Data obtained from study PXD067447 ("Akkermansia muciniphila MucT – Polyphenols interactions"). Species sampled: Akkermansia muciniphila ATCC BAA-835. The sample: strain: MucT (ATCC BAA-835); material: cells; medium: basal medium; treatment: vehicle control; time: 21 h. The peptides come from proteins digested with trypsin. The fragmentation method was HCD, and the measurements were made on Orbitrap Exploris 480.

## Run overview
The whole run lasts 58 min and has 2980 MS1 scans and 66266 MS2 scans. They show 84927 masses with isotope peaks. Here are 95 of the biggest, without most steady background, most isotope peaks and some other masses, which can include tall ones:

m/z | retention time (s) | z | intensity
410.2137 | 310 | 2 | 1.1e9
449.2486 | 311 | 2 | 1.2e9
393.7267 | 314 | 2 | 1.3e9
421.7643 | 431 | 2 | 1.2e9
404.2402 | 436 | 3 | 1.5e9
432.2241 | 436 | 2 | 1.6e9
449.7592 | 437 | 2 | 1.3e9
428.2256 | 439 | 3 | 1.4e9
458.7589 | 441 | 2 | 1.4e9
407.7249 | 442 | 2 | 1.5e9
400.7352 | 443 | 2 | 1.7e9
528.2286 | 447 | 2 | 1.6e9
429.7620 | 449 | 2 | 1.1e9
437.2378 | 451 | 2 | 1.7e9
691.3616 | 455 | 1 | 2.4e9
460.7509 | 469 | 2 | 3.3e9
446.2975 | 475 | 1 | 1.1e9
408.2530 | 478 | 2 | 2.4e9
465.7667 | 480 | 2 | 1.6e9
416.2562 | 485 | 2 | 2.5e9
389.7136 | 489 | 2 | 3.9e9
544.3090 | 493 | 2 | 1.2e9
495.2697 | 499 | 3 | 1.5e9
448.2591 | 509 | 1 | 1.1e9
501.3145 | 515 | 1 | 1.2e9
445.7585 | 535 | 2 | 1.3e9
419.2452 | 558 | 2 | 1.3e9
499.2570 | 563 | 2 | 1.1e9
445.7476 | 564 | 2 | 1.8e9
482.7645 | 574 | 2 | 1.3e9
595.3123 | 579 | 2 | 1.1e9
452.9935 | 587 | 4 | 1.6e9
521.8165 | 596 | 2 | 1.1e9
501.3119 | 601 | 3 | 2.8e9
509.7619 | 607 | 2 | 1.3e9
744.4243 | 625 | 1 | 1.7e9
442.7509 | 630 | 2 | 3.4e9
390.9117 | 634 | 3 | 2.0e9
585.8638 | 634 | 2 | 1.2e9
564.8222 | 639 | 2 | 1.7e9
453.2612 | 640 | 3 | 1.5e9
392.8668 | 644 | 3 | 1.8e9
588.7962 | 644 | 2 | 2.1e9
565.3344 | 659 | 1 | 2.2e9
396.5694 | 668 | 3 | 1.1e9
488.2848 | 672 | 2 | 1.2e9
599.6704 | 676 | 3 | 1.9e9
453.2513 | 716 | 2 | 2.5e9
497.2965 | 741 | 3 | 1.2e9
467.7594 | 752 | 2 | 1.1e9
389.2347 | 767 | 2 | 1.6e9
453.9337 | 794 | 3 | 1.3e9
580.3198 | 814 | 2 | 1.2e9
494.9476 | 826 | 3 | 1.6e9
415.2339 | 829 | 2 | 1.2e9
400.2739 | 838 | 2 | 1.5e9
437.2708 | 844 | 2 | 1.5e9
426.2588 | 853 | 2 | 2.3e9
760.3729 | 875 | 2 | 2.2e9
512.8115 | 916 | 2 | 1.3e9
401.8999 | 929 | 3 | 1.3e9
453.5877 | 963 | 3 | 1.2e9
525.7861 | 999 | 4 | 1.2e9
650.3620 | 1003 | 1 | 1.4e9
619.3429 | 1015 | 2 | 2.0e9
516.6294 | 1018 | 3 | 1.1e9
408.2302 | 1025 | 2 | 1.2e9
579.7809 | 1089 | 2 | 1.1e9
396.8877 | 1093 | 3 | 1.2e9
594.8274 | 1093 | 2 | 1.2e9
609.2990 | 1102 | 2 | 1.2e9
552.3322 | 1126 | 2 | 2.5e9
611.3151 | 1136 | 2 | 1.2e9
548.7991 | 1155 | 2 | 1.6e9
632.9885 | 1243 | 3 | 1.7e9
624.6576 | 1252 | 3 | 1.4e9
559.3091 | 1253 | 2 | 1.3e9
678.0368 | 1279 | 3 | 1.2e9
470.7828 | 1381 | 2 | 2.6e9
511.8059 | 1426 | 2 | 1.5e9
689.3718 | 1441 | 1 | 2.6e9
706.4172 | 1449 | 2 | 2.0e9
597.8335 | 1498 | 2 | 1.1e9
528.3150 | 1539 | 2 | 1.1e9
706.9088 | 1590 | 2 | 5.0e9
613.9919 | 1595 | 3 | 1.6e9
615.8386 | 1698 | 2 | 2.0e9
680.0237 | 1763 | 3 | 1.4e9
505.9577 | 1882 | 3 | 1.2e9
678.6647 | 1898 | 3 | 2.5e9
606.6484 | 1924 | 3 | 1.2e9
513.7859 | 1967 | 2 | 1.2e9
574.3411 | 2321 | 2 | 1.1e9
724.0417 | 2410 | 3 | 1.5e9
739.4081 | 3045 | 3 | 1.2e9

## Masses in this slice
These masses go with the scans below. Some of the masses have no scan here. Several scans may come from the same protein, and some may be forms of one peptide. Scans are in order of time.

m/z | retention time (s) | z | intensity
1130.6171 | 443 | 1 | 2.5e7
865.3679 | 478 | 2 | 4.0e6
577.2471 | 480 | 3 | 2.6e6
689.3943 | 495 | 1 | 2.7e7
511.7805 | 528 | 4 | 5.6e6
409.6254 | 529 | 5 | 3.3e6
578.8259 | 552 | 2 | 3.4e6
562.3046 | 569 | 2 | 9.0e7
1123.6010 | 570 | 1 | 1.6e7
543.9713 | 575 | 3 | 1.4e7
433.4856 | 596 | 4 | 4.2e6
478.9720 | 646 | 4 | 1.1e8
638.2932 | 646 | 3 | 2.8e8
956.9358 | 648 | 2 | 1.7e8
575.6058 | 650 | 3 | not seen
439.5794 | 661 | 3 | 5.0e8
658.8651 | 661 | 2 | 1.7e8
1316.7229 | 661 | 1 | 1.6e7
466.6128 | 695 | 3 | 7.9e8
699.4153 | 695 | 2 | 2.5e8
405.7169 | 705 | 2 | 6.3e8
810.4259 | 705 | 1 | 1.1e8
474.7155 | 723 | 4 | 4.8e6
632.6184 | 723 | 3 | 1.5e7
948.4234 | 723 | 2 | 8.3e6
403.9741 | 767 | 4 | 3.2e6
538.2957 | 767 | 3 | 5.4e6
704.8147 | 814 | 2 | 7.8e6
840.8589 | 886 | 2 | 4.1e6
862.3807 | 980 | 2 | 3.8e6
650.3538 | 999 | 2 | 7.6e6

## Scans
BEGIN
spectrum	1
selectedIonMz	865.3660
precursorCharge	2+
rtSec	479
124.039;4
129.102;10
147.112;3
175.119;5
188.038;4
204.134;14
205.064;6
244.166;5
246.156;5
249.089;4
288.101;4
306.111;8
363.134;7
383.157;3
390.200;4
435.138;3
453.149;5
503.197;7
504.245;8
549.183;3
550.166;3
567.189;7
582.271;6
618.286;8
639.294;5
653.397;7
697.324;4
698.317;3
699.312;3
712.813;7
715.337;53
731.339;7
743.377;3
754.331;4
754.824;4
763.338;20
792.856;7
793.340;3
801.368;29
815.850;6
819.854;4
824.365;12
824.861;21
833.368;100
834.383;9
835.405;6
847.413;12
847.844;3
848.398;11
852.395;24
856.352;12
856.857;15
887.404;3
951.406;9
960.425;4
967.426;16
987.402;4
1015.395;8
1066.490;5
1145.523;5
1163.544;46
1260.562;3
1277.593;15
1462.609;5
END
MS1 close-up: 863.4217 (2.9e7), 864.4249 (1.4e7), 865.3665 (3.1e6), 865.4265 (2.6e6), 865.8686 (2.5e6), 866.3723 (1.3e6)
Fragment assignments:
mz,ion
147.112,y_1
204.134,y_2
390.200,y_4
504.245,y_6
618.286,y_7
715.337,y_8
852.395,y_9
967.426,y_10
1066.490,y_11
1163.544,y_12
582.271,y_12(2+)
1277.593,y_13
639.294,y_13(2+)
712.813,y_14(2+)
763.338,y_15(2+)
205.064,b_2
306.111,b_3
453.149,b_4
567.189,b_5
1015.395,b_9
129.102,y_1-H2O
697.324,y_8-H2O
698.317,y_8-NH3
834.383,y_9-H2O
1145.523,y_12-H2O
1260.562,y_13-NH3
731.339,y_15-CH4SO(2+)
754.331,y_15-H2O(2+)
754.824,y_15-NH3(2+)
288.101,b_3-H2O
435.138,b_4-H2O
549.183,b_5-H2O
550.166,b_5-NH3
699.312,b_7-CH4SO
1462.609,b_15-CH4SO
987.402,a_9
833.368,p-CH4SO(2+)
856.352,p-H2O(2+)
856.857,p-NH3(2+)
249.089,int M[Oxidation]T
363.134,int TM[Oxidation]N
Putative peptide: GM[Oxidation]TM[Oxidation]NPVDHPNGGGEGK, confident
Source protein: Large ribosomal subunit protein uL2 (rplB, B2UMT7)

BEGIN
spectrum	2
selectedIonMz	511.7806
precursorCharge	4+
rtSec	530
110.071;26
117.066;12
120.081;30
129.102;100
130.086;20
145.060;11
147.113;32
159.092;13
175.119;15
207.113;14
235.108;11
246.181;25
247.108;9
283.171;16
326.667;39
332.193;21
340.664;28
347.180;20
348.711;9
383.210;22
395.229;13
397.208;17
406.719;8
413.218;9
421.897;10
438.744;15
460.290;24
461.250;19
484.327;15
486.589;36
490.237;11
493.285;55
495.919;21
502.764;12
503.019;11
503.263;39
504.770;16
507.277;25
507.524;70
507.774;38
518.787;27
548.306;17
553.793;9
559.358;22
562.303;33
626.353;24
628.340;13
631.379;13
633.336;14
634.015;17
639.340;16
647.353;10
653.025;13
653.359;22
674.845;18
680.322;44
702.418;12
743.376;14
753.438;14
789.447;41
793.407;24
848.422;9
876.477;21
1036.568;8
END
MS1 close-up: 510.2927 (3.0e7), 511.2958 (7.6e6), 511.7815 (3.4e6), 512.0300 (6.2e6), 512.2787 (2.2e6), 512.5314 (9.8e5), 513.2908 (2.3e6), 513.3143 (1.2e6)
Fragment assignments:
mz,ion
147.113,y_1
332.193,y_3
460.290,y_4
559.358,y_5
348.711,y_6(2+)
753.438,y_7
1036.568,y_9
518.787,y_9(2+)
562.303,y_10(2+)
626.353,y_11(2+)
634.015,y_17(3+)
653.025,y_18(3+)
145.060,b_2
680.322,b_7
340.664,b_7(2+)
793.407,b_8
397.208,b_8(2+)
461.250,b_9(2+)
504.770,b_10(2+)
674.845,b_13(2+)
743.376,b_14(2+)
495.919,b_14(3+)
633.336,b_18(3+)
129.102,y_1-H2O
130.086,y_1-NH3
553.793,y_10-NH3(2+)
117.066,a_2
507.277,p-H2O(4+)
507.524,p-NH3(4+)
110.071,imm. H
159.092,imm. W
507.774,p-NH3(4+) M+1
653.359,y_18(3+) M+1
Putative peptide: SGGGRQHLKSPWGHVKGQK, confident
Source protein: Large ribosomal subunit protein uL2 (rplB, B2UMT7)

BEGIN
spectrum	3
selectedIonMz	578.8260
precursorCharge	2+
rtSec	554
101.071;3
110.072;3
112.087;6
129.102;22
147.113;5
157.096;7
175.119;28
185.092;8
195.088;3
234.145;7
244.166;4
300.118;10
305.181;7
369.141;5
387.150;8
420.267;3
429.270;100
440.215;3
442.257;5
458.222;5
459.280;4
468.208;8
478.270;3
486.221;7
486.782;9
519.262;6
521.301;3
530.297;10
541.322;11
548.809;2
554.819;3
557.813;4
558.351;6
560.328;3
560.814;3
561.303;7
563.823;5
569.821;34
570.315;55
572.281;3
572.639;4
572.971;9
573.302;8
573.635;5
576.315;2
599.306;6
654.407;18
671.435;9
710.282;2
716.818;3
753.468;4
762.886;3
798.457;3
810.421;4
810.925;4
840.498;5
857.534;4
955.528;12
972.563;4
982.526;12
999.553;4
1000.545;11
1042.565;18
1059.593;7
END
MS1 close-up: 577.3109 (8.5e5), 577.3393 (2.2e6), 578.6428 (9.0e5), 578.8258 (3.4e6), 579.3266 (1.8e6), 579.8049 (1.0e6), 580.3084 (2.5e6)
Fragment assignments:
mz,ion
175.119,y_1
459.280,y_3
558.351,y_4
671.435,y_5
857.534,y_7
429.270,y_7(2+)
972.563,y_8
486.782,y_8(2+)
1059.593,y_9
530.297,y_9(2+)
185.092,b_2
300.118,b_3
387.150,b_4
486.221,b_5
599.306,b_6
982.526,b_9
442.257,y_3-NH3
541.322,y_4-NH3
654.407,y_5-NH3
753.468,y_6-NH3
840.498,y_7-NH3
420.267,y_7-H2O(2+)
955.528,y_8-NH3
478.270,y_8-NH3(2+)
1042.565,y_9-NH3
521.301,y_9-H2O(2+)
369.141,b_4-H2O
468.208,b_5-H2O
157.096,a_2
458.222,a_5
569.821,p-H2O(2+)
570.315,p-NH3(2+)
101.071,imm. Q
112.087,imm. R-NH3
Putative peptide: PSDSVIVQRR, confident
Source protein: Large ribosomal subunit protein uL2 (rplB, B2UMT7)

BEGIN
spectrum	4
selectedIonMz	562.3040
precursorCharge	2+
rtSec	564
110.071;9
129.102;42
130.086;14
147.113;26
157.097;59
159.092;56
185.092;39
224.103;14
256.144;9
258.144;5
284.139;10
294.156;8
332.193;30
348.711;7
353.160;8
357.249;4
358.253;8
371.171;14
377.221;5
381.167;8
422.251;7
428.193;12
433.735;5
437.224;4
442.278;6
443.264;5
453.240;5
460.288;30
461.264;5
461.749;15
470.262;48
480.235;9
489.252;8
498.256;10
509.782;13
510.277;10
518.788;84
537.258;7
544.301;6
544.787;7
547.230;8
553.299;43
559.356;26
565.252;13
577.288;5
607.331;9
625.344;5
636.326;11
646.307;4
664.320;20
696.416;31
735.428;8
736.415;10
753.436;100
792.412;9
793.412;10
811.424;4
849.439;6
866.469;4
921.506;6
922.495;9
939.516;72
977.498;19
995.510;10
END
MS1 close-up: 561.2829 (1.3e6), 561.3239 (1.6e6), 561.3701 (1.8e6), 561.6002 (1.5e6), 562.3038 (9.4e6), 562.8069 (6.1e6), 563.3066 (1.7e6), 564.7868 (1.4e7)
Compared with scan 2, the neutral mass is about 920.50 Da lighter. The peaks in common include that scan's y_1, y_3, y_4, y_5, y_6(2+), y_7 and y_9(2+).
Fragment assignments:
mz,ion
147.113,y_1
332.193,y_3
460.288,y_4
559.356,y_5
696.416,y_6
348.711,y_6(2+)
753.436,y_7
377.221,y_7(2+)
939.516,y_8
470.262,y_8(2+)
518.788,y_9(2+)
185.092,b_2
371.171,b_3
428.193,b_4
565.252,b_5
664.320,b_6
792.412,b_7
849.439,b_8
977.498,b_9
489.252,b_9(2+)
129.102,y_1-H2O
130.086,y_1-NH3
258.144,y_2-NH3
442.278,y_4-H2O
443.264,y_4-NH3
736.415,y_7-NH3
922.495,y_8-NH3
461.749,y_8-NH3(2+)
510.277,y_9-NH3(2+)
353.160,b_3-H2O
646.307,b_6-H2O
157.097,a_2
537.258,a_5
636.326,a_6
553.299,p-H2O(2+)
256.144,int PW-CO
284.139,int PW
294.156,int GHV
381.167,int WGH
422.251,int GHVK
480.235,int WGHV
577.288,int PWGHV
110.071,imm. H
159.092,imm. W
Putative peptide: SPWGHVKGQK, confident
Source protein: Large ribosomal subunit protein uL2 (rplB, B2UMT7)

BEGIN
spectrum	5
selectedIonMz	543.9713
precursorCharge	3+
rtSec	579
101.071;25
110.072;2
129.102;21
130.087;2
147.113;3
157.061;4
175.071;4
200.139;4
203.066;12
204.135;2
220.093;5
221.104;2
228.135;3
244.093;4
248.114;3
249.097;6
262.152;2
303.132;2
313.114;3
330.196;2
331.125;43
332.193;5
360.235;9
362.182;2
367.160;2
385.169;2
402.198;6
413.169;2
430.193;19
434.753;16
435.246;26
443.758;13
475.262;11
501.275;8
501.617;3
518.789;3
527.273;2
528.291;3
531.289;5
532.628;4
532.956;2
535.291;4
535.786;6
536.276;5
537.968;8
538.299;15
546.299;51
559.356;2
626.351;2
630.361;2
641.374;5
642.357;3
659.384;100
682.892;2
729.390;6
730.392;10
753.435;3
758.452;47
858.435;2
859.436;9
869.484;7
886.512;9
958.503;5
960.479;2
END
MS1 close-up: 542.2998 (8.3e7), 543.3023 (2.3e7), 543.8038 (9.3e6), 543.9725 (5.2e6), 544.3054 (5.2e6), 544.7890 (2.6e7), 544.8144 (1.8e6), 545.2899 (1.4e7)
Compared with scan 2, this peptide measures about 414.20 Da lighter. Shared peaks include scan 2's y_1, y_3, y_5, y_7, y_9(2+) and y_11(2+). Shifted by that mass, divided by the ion's charge: that scan's b_14(2+) to 536.276 (b_9(2+) here).
Fragment assignments:
mz,ion
147.113,y_1
332.193,y_3
559.356,y_5
753.435,y_7
518.789,y_9(2+)
626.351,y_11(2+)
682.892,y_12(2+)
536.276,b_9(2+)
129.102,y_1-H2O
130.087,y_1-NH3
248.114,b_2-H2O
249.097,b_2-NH3
362.182,b_3-NH3
527.273,b_9-H2O(2+)
101.071,a_1
537.968,p-H2O(3+)
538.299,p-NH3(3+)
110.072,imm. H
Putative peptide: QHLKSPWGHVKGQK, fairly confident
Source protein: Large ribosomal subunit protein uL2 (rplB, B2UMT7)

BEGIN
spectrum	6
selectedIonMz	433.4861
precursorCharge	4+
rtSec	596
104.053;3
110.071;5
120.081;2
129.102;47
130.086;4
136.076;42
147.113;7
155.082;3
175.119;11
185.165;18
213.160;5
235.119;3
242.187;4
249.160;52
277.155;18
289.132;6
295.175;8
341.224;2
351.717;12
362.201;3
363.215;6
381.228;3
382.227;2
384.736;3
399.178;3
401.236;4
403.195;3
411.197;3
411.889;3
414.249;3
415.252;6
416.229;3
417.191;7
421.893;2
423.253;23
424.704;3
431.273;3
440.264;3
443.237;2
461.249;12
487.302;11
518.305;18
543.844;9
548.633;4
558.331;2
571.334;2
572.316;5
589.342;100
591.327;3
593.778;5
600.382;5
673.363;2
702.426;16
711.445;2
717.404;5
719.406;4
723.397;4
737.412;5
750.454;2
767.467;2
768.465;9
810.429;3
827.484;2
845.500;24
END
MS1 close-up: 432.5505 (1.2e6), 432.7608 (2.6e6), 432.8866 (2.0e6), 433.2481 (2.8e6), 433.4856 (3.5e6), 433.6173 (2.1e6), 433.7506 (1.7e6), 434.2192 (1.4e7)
Compared with scan 2, this peptide measures about 313.18 Da lighter. Shared peaks include that scan's b_9(2+) and y_1. Shifted by that mass, divided by the ion's charge: scan 2's y_7 to 440.264 (y_4 here), y_9 to 723.397 (y_6 here), y_9(2+) to 362.201 (y_6(2+) here), y_18(3+) to 548.633 (y_15(3+) here).
Fragment assignments:
mz,ion
147.113,y_1
440.264,y_4
723.397,y_6
362.201,y_6(2+)
810.429,y_7
548.633,y_15(3+)
461.249,b_9(2+)
129.102,y_1-H2O
130.086,y_1-NH3
110.071,imm. H
Putative peptide: SGGGRQHLKSPWGHVK, fairly confident
Source protein: Large ribosomal subunit protein uL2 (rplB, B2UMT7)

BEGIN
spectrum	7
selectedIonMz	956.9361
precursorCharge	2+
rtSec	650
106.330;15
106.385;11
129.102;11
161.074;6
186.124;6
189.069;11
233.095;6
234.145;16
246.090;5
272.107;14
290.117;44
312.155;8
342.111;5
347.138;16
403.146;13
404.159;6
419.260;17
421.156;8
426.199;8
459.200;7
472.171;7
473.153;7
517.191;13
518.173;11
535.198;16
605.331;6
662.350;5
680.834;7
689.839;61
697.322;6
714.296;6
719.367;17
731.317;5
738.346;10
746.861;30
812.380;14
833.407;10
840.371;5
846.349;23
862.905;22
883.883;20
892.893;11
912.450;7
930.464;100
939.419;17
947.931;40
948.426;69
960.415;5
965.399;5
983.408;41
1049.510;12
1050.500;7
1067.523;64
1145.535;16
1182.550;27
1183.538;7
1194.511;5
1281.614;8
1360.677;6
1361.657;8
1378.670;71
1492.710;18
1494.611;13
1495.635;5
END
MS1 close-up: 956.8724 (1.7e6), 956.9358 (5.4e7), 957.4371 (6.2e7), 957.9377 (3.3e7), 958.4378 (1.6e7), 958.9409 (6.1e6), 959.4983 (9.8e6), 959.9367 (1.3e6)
Fragment assignments:
mz,ion
234.145,y_2
419.260,y_4
605.331,y_6
662.350,y_7
719.367,y_8
833.407,y_9
930.464,y_10
1067.523,y_11
1182.550,y_12
1281.614,y_13
1378.670,y_14
689.839,y_14(2+)
1492.710,y_15
746.861,y_15(2+)
812.380,y_16(2+)
862.905,y_17(2+)
189.069,b_2
290.117,b_3
421.156,b_4
535.198,b_5
731.317,b_7
846.349,b_8
983.408,b_9
1194.511,b_11
1494.611,b_15
840.371,b_17(2+)
883.883,b_18(2+)
129.102,y_1-H2O
912.450,y_10-H2O
1049.510,y_11-H2O
1050.500,y_11-NH3
1361.657,y_14-NH3
680.834,y_14-H2O(2+)
738.346,y_15-NH3(2+)
272.107,b_3-H2O
403.146,b_4-H2O
517.191,b_5-H2O
518.173,b_5-NH3
714.296,b_7-NH3
965.399,b_9-H2O
161.074,a_2
947.931,p-H2O(2+)
948.426,p-NH3(2+)
186.124,int GK
233.095,int MT
246.090,int MN
312.155,int PVD
347.138,int TMN
426.199,int NPVD
Putative peptide: GMTMNPVDHPNGGGEGKSK, confident
Source protein: Large ribosomal subunit protein uL2 (rplB, B2UMT7)

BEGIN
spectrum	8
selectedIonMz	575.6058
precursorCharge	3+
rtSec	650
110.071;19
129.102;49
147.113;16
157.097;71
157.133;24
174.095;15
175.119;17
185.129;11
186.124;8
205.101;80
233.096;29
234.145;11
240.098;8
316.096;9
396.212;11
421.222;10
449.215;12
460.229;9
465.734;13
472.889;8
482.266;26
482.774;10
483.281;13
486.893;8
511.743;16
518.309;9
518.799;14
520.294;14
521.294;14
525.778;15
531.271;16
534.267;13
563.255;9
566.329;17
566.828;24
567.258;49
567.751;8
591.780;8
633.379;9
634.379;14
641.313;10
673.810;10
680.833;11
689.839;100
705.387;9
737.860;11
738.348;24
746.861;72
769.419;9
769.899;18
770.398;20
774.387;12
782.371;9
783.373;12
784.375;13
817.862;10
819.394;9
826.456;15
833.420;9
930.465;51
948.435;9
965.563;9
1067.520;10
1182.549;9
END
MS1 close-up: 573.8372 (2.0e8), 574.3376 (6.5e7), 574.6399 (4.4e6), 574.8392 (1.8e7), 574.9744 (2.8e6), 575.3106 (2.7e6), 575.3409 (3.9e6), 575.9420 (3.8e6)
Against scan 7, the neutral mass is about 188.06 Da lighter. Shared peaks include that scan's y_2, y_10, y_11, y_12, y_14(2+) and y_15(2+). Shifted by that mass: that scan's b_4 to 233.096 (b_2 here).
Fragment assignments:
mz,ion
147.113,y_1
234.145,y_2
930.465,y_10
465.734,y_10(2+)
1067.520,y_11
534.267,y_11(2+)
1182.549,y_12
591.780,y_12(2+)
641.313,y_13(2+)
689.839,y_14(2+)
460.229,y_14(3+)
746.861,y_15(2+)
233.096,b_2
129.102,y_1-H2O
680.833,y_14-H2O(2+)
737.860,y_15-H2O(2+)
738.348,y_15-NH3(2+)
205.101,a_2
186.124,int GK
449.215,int PVDH
110.071,imm. H
Putative peptide: TMNPVDHPNGGGEGKSK, confident
Source protein: Large ribosomal subunit protein uL2 (rplB, B2UMT7)

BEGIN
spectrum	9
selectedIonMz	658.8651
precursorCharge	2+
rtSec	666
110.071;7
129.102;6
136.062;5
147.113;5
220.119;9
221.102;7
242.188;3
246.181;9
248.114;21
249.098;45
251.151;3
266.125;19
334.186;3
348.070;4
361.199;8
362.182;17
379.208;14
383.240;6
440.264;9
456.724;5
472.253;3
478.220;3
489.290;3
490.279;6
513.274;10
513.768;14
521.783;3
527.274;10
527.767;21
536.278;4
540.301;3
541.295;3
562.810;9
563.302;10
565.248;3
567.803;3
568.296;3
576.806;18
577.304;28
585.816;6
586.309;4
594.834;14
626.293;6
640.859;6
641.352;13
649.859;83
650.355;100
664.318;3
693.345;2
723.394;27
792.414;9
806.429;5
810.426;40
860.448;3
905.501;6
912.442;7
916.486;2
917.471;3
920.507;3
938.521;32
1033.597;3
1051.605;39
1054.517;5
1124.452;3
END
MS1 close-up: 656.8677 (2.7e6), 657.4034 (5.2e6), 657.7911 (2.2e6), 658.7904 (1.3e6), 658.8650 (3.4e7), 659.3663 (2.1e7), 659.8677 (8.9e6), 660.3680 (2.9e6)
Relative to scan 5, the neutral mass is about 313.18 Da lighter. Recurring here: scan 5's b_9(2+) and y_1. Moved by the same mass: that scan's y_5 to 246.181 (y_2 here), y_7 to 440.264 (y_4 here).
Fragment assignments:
mz,ion
147.113,y_1
246.181,y_2
383.240,y_3
440.264,y_4
723.394,y_6
810.426,y_7
938.521,y_8
1051.605,y_9
594.834,y_10(2+)
266.125,b_2
379.208,b_3
536.278,b_9(2+)
585.816,b_10(2+)
129.102,y_1-H2O
792.414,y_7-H2O
920.507,y_8-H2O
1033.597,y_9-H2O
248.114,b_2-H2O
249.098,b_2-NH3
361.199,b_3-H2O
362.182,b_3-NH3
489.290,b_4-H2O
490.279,b_4-NH3
577.304,b_5-NH3
860.448,b_7-NH3
916.486,b_8-H2O
917.471,b_8-NH3
1054.517,b_9-NH3
527.274,b_9-H2O(2+)
527.767,b_9-NH3(2+)
576.806,b_10-H2O(2+)
649.859,p-H2O(2+)
650.355,p-NH3(2+)
242.188,int LK
251.151,int HL
478.220,int PWGH
110.071,imm. H
Putative peptide: QHLKSPWGHVK, confident
Source protein: Large ribosomal subunit protein uL2 (rplB, B2UMT7)

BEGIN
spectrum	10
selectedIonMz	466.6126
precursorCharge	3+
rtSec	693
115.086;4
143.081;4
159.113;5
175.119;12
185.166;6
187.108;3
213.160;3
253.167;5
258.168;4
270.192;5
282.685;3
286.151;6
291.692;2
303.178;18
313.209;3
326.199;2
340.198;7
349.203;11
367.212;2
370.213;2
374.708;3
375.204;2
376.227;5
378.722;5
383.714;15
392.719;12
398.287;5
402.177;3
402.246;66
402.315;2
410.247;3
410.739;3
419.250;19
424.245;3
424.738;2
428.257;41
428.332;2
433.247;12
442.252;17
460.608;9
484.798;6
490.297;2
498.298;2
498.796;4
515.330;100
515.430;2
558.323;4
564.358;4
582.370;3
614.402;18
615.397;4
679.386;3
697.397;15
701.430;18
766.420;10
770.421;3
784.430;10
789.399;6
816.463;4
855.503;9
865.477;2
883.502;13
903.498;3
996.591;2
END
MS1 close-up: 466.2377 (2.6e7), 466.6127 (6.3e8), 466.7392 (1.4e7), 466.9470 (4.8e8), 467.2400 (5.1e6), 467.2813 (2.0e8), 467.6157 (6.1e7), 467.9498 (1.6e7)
Fragment assignments:
mz,ion
175.119,y_1
303.178,y_2
402.246,y_3
515.330,y_4
258.168,y_4(2+)
614.402,y_5
701.430,y_6
816.463,y_7
903.498,y_8
270.192,b_2
398.287,b_3
582.370,b_5
291.692,b_5(2+)
697.397,b_6
349.203,b_6(2+)
784.430,b_7
392.719,b_7(2+)
883.502,b_8
442.252,b_8(2+)
996.591,b_9
498.796,b_9(2+)
286.151,y_2-NH3
498.298,y_4-NH3
253.167,b_2-NH3
564.358,b_5-H2O
282.685,b_5-H2O(2+)
679.386,b_6-H2O
340.198,b_6-H2O(2+)
766.420,b_7-H2O
383.714,b_7-H2O(2+)
433.247,b_8-H2O(2+)
855.503,a_8
460.608,p-H2O(3+)
159.113,int SV-CO
185.166,int VI-CO
187.108,int SV
213.160,int VI
Putative peptide: LRKPSDSVIVQR, confident
Source protein: Large ribosomal subunit protein uL2 (rplB, B2UMT7)

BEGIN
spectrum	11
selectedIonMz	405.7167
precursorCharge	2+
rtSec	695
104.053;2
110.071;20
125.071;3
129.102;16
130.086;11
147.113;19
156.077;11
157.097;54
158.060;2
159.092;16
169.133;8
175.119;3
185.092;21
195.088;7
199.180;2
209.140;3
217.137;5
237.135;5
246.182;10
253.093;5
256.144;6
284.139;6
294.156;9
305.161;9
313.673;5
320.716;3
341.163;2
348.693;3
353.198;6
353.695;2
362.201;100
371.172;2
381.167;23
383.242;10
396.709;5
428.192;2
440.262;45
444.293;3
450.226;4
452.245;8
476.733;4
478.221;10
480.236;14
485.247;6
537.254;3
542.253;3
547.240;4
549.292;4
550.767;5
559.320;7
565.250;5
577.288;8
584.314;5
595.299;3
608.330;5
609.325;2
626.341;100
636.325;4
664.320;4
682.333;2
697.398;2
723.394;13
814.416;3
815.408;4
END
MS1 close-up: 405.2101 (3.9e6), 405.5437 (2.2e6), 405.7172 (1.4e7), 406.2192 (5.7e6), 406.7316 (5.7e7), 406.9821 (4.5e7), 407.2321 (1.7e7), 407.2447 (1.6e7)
Against scan 4, the neutral mass is about 313.17 Da lighter. Shared peaks include scan 4's b_2, b_3, b_4, b_5, b_6 and y_1. Moved by the same mass, divided by the ion's charge: that scan's y_5 to 246.182 (y_2 here), y_6 to 383.242 (y_3 here), y_7 to 440.262 (y_4 here), y_8 to 626.341 (y_5 here), y_8(2+) to 313.673 (y_5(2+) here).
Fragment assignments:
mz,ion
147.113,y_1
246.182,y_2
383.242,y_3
440.262,y_4
626.341,y_5
313.673,y_5(2+)
723.394,y_6
362.201,y_6(2+)
185.092,b_2
371.172,b_3
428.192,b_4
565.250,b_5
664.320,b_6
129.102,y_1-H2O
130.086,y_1-NH3
305.161,y_5-NH3(2+)
547.240,b_5-H2O
157.097,a_2
537.254,a_5
636.325,a_6
396.709,p-H2O(2+)
195.088,int GH
209.140,int HV-CO
237.135,int HV
256.144,int PW-CO
284.139,int PW
294.156,int GHV
341.163,int PWG
381.167,int WGH
478.221,int PWGH
480.236,int WGHV
577.288,int PWGHV
110.071,imm. H
159.092,imm. W
Putative peptide: SPWGHVK, confident
Source protein: Large ribosomal subunit protein uL2 (rplB, B2UMT7)

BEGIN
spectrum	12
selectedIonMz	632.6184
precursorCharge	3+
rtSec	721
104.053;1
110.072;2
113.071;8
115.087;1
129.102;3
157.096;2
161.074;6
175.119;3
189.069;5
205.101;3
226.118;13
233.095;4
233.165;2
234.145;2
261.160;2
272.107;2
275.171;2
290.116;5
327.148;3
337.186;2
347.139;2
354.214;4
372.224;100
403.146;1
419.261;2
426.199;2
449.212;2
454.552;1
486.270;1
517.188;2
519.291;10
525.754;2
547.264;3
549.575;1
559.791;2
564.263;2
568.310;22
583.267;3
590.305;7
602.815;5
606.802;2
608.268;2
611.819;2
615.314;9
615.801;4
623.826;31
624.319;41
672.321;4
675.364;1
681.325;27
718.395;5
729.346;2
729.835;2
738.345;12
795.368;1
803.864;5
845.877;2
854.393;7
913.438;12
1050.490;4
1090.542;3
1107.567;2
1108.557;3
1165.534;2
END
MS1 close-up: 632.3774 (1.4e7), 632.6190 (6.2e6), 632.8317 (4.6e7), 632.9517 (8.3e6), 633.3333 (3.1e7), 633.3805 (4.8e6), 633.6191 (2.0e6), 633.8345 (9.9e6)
Against scan 7, the neutral mass is about 17.02 Da lighter. The peaks in common include scan 7's b_2, b_3, y_2 and y_4. Moved by the same mass, divided by the ion's charge: that scan's y_10 to 913.438, y_11 to 1050.490, y_12 to 1165.534, y_14(2+) to 681.325, y_15(2+) to 738.345.
Fragment assignments:
mz,ion
234.145,y_2
419.261,y_4
913.438,y_10
1050.490,y_11
525.754,y_11(2+)
1165.534,y_12
583.267,y_12(2+)
681.325,y_14(2+)
738.345,y_15(2+)
803.864,y_16(2+)
854.393,y_17(2+)
189.069,b_2
290.116,b_3
129.102,y_1-H2O
672.321,y_14-H2O(2+)
729.346,y_15-H2O(2+)
729.835,y_15-NH3(2+)
795.368,y_16-NH3(2+)
845.877,y_17-NH3(2+)
272.107,b_3-H2O
403.146,b_4-H2O
517.188,b_5-H2O
161.074,a_2
347.139,int TMN
426.199,int NPVD
449.212,int PVDH
104.053,imm. M
110.072,imm. H
Putative peptide: GMTMNPVDHPN[Ammonia-loss]GGGEGKSK, leaning
Source protein: Large ribosomal subunit protein uL2 (rplB, B2UMT7), if the peptide is right

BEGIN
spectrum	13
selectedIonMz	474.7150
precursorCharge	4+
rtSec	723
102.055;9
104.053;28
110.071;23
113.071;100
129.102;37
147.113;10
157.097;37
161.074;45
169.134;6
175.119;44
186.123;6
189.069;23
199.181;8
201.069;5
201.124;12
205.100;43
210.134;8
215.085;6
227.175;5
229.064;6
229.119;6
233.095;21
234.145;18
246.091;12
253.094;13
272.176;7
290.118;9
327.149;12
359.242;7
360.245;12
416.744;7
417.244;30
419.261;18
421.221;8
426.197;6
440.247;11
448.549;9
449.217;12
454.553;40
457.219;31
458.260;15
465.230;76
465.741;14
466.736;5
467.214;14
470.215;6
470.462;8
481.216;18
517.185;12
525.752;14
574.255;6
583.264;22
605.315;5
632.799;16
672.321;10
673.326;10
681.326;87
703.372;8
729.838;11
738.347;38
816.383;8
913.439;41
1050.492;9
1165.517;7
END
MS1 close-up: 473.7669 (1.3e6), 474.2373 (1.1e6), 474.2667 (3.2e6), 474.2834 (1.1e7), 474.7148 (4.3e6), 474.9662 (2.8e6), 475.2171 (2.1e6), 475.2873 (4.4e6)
Against scan 7, this peptide measures about 17.03 Da lighter. The peaks in common include scan 7's b_2, b_3, y_2 and y_4. Shifted by that mass, divided by the ion's charge: that scan's y_9 to 816.383, y_10 to 913.439, y_11 to 1050.492, y_12 to 1165.517, y_14(2+) to 681.326.
Fragment assignments:
mz,ion
147.113,y_1
234.145,y_2
419.261,y_4
210.134,y_4(2+)
816.383,y_9
913.439,y_10
457.219,y_10(2+)
1050.492,y_11
525.752,y_11(2+)
1165.517,y_12
583.264,y_12(2+)
632.799,y_13(2+)
681.326,y_14(2+)
454.553,y_14(3+)
738.347,y_15(2+)
189.069,b_2
290.118,b_3
129.102,y_1-H2O
574.255,y_12-H2O(2+)
672.321,y_14-H2O(2+)
729.838,y_15-NH3(2+)
517.185,b_5-H2O
161.074,a_2
470.215,p-H2O(4+)
470.462,p-NH3(4+)
186.123,int GK
205.100,int MT-CO
215.085,int MT-H2O
233.095,int MT
246.091,int MN
253.094,int DH
426.197,int NPVD
449.217,int PVDH
102.055,imm. E
104.053,imm. M
110.071,imm. H
Putative peptide: GMTMNPVDHPN[Ammonia-loss]GGGEGKSK, leaning
Source protein: Large ribosomal subunit protein uL2 (rplB, B2UMT7), if the peptide is right

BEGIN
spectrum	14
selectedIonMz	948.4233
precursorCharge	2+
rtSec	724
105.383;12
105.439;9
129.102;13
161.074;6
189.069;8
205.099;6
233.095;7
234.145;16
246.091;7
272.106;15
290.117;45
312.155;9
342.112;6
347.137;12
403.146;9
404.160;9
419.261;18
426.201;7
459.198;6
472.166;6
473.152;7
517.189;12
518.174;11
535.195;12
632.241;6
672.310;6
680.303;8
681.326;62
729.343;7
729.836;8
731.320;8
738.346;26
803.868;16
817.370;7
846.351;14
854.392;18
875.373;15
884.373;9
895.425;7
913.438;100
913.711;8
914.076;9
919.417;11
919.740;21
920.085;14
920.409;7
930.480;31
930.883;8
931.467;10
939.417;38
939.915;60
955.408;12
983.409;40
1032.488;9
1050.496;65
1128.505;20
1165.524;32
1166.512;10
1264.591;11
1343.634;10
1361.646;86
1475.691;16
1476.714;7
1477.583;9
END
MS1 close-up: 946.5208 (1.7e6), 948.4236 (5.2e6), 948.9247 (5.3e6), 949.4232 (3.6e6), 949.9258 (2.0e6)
Against scan 7, the neutral mass is about 17.03 Da lighter. The peaks in common include that scan's b_2, b_3, b_5, b_7, b_8, b_9, y_2 and y_4. Shifted by that mass, divided by the ion's charge: scan 7's b_15 to 1477.583, b_18(2+) to 875.373, y_10 to 913.438, y_11 to 1050.496, y_12 to 1165.524.
Fragment assignments:
mz,ion
234.145,y_2
419.261,y_4
913.438,y_10
1050.496,y_11
1165.524,y_12
1264.591,y_13
1361.646,y_14
681.326,y_14(2+)
1475.691,y_15
738.346,y_15(2+)
803.868,y_16(2+)
854.392,y_17(2+)
189.069,b_2
290.117,b_3
535.195,b_5
731.320,b_7
846.351,b_8
983.409,b_9
1477.583,b_15
875.373,b_18(2+)
129.102,y_1-H2O
895.425,y_10-H2O
1032.488,y_11-H2O
1343.634,y_14-H2O
729.343,y_15-H2O(2+)
729.836,y_15-NH3(2+)
272.106,b_3-H2O
403.146,b_4-H2O
517.189,b_5-H2O
518.174,b_5-NH3
161.074,a_2
955.408,a_9
939.417,p-H2O(2+)
939.915,p-NH3(2+)
205.099,int MT-CO
233.095,int MT
246.091,int MN
312.155,int PVD
347.137,int TMN
426.201,int NPVD
Putative peptide: GMTMNPVDHPN[Ammonia-loss]GGGEGKSK, leaning
Source protein: Large ribosomal subunit protein uL2 (rplB, B2UMT7), if the peptide is right

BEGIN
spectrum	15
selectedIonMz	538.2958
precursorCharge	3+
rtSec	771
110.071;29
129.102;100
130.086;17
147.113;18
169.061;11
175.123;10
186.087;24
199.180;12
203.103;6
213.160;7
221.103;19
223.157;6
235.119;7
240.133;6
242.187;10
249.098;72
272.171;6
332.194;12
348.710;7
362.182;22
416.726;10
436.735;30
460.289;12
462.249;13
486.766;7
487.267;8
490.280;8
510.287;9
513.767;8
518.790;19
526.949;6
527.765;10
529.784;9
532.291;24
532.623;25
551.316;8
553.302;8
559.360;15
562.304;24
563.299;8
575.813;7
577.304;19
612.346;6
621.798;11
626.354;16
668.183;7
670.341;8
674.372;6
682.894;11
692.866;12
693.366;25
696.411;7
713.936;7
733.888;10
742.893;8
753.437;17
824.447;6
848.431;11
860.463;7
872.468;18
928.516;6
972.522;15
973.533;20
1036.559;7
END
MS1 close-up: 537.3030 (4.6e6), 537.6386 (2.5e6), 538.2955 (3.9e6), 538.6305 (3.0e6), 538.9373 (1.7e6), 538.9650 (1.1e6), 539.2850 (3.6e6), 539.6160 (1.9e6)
Relative to scan 5, the neutral mass is about 17.03 Da lighter. Recurring here: that scan's y_1, y_3, y_5, y_7, y_9(2+), y_11(2+) and y_12(2+). Shifted by that mass, divided by the ion's charge: scan 5's b_9(2+) to 527.765.
Fragment assignments:
mz,ion
147.113,y_1
332.194,y_3
460.289,y_4
559.360,y_5
696.411,y_6
348.710,y_6(2+)
753.437,y_7
1036.559,y_9
518.790,y_9(2+)
562.304,y_10(2+)
626.354,y_11(2+)
682.894,y_12(2+)
249.098,b_2
362.182,b_3
490.280,b_4
577.304,b_5
674.372,b_6
527.765,b_9(2+)
733.888,b_13(2+)
129.102,y_1-H2O
130.086,y_1-NH3
553.302,y_10-H2O(2+)
221.103,a_2
532.291,p-H2O(3+)
532.623,p-NH3(3+)
186.087,int GQ
242.187,int LK
110.071,imm. H
Putative peptide: [Gln->pyro-Glu]-QHLKSPWGHVKGQK, confident
Source protein: Large ribosomal subunit protein uL2 (rplB, B2UMT7)

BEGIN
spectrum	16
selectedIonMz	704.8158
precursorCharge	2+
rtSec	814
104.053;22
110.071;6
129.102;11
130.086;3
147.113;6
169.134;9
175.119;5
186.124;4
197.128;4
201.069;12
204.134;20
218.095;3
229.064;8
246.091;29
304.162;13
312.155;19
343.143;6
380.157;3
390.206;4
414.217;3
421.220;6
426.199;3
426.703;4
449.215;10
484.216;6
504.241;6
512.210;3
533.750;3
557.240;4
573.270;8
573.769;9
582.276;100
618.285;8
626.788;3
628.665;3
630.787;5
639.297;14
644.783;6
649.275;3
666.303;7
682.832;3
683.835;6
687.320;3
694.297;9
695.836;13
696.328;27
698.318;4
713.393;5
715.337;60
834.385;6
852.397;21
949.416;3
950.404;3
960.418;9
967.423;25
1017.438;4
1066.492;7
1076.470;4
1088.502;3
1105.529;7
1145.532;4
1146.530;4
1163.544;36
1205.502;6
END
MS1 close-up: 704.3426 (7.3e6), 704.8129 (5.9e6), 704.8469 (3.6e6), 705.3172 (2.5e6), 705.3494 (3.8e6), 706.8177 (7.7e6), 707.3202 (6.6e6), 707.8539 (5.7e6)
Compared with scan 1, the neutral mass is about 321.10 Da lighter. Recurring here: that scan's y_7, y_8, y_9, y_10, y_11, y_12, y_12(2+) and y_13(2+). Moved by the same mass: that scan's b_5 to 246.091 (b_2 here), b_9 to 694.297 (b_6 here).
Fragment assignments:
mz,ion
147.113,y_1
204.134,y_2
504.241,y_6
618.285,y_7
715.337,y_8
852.397,y_9
426.703,y_9(2+)
967.423,y_10
484.216,y_10(2+)
1066.492,y_11
533.750,y_11(2+)
1163.544,y_12
582.276,y_12(2+)
639.297,y_13(2+)
246.091,b_2
343.143,b_3
557.240,b_5
694.297,b_6
1205.502,b_12
129.102,y_1-H2O
130.086,y_1-NH3
186.124,y_2-H2O
834.385,y_9-H2O
949.416,y_10-H2O
950.404,y_10-NH3
1145.532,y_12-H2O
573.270,y_12-H2O(2+)
630.787,y_13-NH3(2+)
229.064,b_2-NH3
218.095,a_2
666.303,a_6
169.134,int PV-CO
197.128,int PV
312.155,int PVD
426.199,int NPVD
449.215,int PVDH
512.210,int PNGGGE
104.053,imm. M
110.071,imm. H
573.769,y_12-H2O(2+) M+1
1146.530,y_12-H2O M+1
Putative peptide: MNPVDHPNGGGEGK, confident
Source protein: Large ribosomal subunit protein uL2 (rplB, B2UMT7)

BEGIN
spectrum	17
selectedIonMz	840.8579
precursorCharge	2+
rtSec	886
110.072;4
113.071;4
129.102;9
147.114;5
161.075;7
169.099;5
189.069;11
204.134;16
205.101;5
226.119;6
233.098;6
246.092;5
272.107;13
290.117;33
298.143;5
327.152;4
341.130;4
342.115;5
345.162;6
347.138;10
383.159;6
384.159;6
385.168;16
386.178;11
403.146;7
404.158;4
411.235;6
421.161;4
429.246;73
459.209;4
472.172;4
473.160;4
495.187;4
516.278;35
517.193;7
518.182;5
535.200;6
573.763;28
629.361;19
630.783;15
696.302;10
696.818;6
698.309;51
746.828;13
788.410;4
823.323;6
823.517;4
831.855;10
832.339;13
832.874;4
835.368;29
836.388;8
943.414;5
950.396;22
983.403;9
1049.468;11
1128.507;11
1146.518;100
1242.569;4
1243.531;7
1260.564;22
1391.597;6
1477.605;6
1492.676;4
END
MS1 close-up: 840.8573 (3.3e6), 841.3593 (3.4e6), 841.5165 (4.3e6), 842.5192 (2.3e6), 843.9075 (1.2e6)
Relative to scan 7, the neutral mass is about 232.16 Da lighter. Recurring here: that scan's b_2, b_3, b_4, b_5 and b_9. Moved by the same mass: that scan's y_10 to 698.309 (y_8 here), y_11 to 835.368 (y_9 here), y_12 to 950.396 (y_10 here), y_13 to 1049.468 (y_11 here), y_14 to 1146.518 (y_12 here).
Fragment assignments:
mz,ion
147.114,y_1
204.134,y_2
698.309,y_8
835.368,y_9
950.396,y_10
1049.468,y_11
1146.518,y_12
573.763,y_12(2+)
1260.564,y_13
630.783,y_13(2+)
1391.597,y_14
696.302,y_14(2+)
746.828,y_15(2+)
189.069,b_2
290.117,b_3
421.161,b_4
535.200,b_5
983.403,b_9
129.102,y_1-H2O
1128.507,y_12-H2O
1243.531,y_13-NH3
272.107,b_3-H2O
403.146,b_4-H2O
517.193,b_5-H2O
161.075,a_2
831.855,p-H2O(2+)
832.339,p-NH3(2+)
205.101,int MT-CO
233.098,int MT
246.092,int MN
347.138,int TMN
495.187,int PN[Ammonia-loss]GGGE
110.072,imm. H
Putative peptide: GMTMNPVDHPN[Ammonia-loss]GGGEGK, leaning
Source protein: Large ribosomal subunit protein uL2 (rplB, B2UMT7), if the peptide is right

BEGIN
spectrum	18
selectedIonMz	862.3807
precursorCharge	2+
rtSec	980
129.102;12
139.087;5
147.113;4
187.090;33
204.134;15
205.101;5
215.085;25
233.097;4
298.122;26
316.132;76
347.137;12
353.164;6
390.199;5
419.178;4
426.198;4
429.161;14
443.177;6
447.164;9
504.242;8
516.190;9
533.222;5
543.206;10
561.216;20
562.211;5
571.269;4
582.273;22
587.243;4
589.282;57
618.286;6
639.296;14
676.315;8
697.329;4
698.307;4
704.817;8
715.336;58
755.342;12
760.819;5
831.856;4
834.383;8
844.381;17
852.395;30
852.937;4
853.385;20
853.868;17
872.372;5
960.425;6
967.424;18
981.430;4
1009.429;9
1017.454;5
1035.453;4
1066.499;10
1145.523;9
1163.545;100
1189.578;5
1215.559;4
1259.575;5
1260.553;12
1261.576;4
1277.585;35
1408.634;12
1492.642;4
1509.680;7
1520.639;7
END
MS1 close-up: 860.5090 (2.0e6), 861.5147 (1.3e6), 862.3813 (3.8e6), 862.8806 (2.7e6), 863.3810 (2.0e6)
Relative to scan 1, this peptide measures about 5.97 Da lighter. Recurring here: that scan's y_8, y_9, y_10, y_11, y_12, y_12(2+), y_13 and y_13(2+). Moved by the same mass: that scan's b_5 to 561.216, b_9 to 1009.429.
Fragment assignments:
mz,ion
147.113,y_1
204.134,y_2
390.199,y_4
504.242,y_6
618.286,y_7
715.336,y_8
852.395,y_9
967.424,y_10
1066.499,y_11
1163.545,y_12
582.273,y_12(2+)
1277.585,y_13
639.296,y_13(2+)
1408.634,y_14
704.817,y_14(2+)
1509.680,y_15
755.342,y_15(2+)
215.085,b_2
316.132,b_3
561.216,b_5
872.372,b_8
1009.429,b_9
1520.639,b_15
760.819,b_15(2+)
129.102,y_1-H2O
697.329,y_8-H2O
698.307,y_8-NH3
834.383,y_9-H2O
1145.523,y_12-H2O
1259.575,y_13-H2O
1260.553,y_13-NH3
1492.642,y_15-NH3
298.122,b_3-H2O
429.161,b_4-H2O
543.206,b_5-H2O
187.090,a_2
533.222,a_5
981.430,a_9
853.385,p-H2O(2+)
853.868,p-NH3(2+)
205.101,int MT-CO
233.097,int MT
347.137,int TMN
426.198,int NPVD
Putative peptide: [Delta:H(2)C(2)]-GMTMNPVDHPNGGGEGK, fairly confident
Source protein: Large ribosomal subunit protein uL2 (rplB, B2UMT7)

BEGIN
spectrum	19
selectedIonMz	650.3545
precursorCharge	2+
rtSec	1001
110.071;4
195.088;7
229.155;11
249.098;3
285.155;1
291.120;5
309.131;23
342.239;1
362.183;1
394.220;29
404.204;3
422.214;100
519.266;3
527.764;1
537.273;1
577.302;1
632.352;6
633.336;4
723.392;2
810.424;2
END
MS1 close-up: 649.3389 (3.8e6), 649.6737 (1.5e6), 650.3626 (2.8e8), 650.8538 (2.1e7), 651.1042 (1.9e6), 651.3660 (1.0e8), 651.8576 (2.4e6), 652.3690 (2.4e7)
Against scan 9, the neutral mass is about 17.02 Da lighter. The peaks in common include scan 9's y_6 and y_7. Moved by the same mass, divided by the ion's charge: that scan's b_2 to 249.098, b_3 to 362.183, b_9(2+) to 527.764.
Fragment assignments:
mz,ion
723.392,y_6
810.424,y_7
249.098,b_2
362.183,b_3
577.302,b_5
527.764,b_9(2+)
229.155,y_2-NH3
422.214,b_7-NH3(2+)
195.088,int GH
110.071,imm. H
Putative peptide: [Gln->pyro-Glu]-QHLKSPWGHVK, confident
Source protein: Large ribosomal subunit protein uL2 (rplB, B2UMT7)

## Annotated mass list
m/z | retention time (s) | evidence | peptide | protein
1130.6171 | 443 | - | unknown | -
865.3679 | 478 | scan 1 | GM[Oxidation]TM[Oxidation]NPVDHPNGGGEGK | rplB
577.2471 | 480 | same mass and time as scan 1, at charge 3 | GM[Oxidation]TM[Oxidation]NPVDHPNGGGEGK | rplB
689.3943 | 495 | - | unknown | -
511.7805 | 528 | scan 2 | SGGGRQHLKSPWGHVKGQK | rplB
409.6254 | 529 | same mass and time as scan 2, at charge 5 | SGGGRQHLKSPWGHVKGQK | rplB
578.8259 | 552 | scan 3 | PSDSVIVQRR | rplB
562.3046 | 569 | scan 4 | SPWGHVKGQK | rplB
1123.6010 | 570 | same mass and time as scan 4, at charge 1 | SPWGHVKGQK | rplB
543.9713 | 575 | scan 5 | QHLKSPWGHVKGQK | rplB
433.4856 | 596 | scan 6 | SGGGRQHLKSPWGHVK | rplB
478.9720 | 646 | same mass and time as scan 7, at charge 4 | GMTMNPVDHPNGGGEGKSK | rplB
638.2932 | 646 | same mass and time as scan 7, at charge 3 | GMTMNPVDHPNGGGEGKSK | rplB
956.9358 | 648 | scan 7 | GMTMNPVDHPNGGGEGKSK | rplB
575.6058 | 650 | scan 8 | TMNPVDHPNGGGEGKSK | rplB
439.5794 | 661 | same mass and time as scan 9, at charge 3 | QHLKSPWGHVK | rplB
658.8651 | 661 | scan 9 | QHLKSPWGHVK | rplB
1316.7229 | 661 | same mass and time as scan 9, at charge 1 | QHLKSPWGHVK | rplB
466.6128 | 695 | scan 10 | LRKPSDSVIVQR | rplB
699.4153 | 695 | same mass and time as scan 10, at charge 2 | LRKPSDSVIVQR | rplB
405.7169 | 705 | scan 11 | SPWGHVK | rplB
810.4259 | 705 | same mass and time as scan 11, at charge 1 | SPWGHVK | rplB
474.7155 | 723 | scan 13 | GMTMNPVDHPN[Ammonia-loss]GGGEGKSK (uncertain) | rplB, if the peptide is right
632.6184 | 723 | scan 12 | GMTMNPVDHPN[Ammonia-loss]GGGEGKSK (uncertain) | rplB, if the peptide is right
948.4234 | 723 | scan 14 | GMTMNPVDHPN[Ammonia-loss]GGGEGKSK (uncertain) | rplB, if the peptide is right
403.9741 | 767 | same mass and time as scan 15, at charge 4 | [Gln->pyro-Glu]-QHLKSPWGHVKGQK | rplB
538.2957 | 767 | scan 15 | [Gln->pyro-Glu]-QHLKSPWGHVKGQK | rplB
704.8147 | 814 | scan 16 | MNPVDHPNGGGEGK | rplB
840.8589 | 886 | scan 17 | GMTMNPVDHPN[Ammonia-loss]GGGEGK (uncertain) | rplB, if the peptide is right
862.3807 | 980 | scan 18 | [Delta:H(2)C(2)]-GMTMNPVDHPNGGGEGK | rplB
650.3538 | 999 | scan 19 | [Gln->pyro-Glu]-QHLKSPWGHVK | rplB

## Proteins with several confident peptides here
- Scans 1, 2, 3, 4, 5, 6, 7, 8, 9, 10, 11, 15, 16, 18 and 19: 12 peptides of Large ribosomal subunit protein uL2 (rplB, B2UMT7). These scans cover residues 222-259 and 263-275 of its 278 residues. Scans 12, 13, 14 and 17 may belong here too.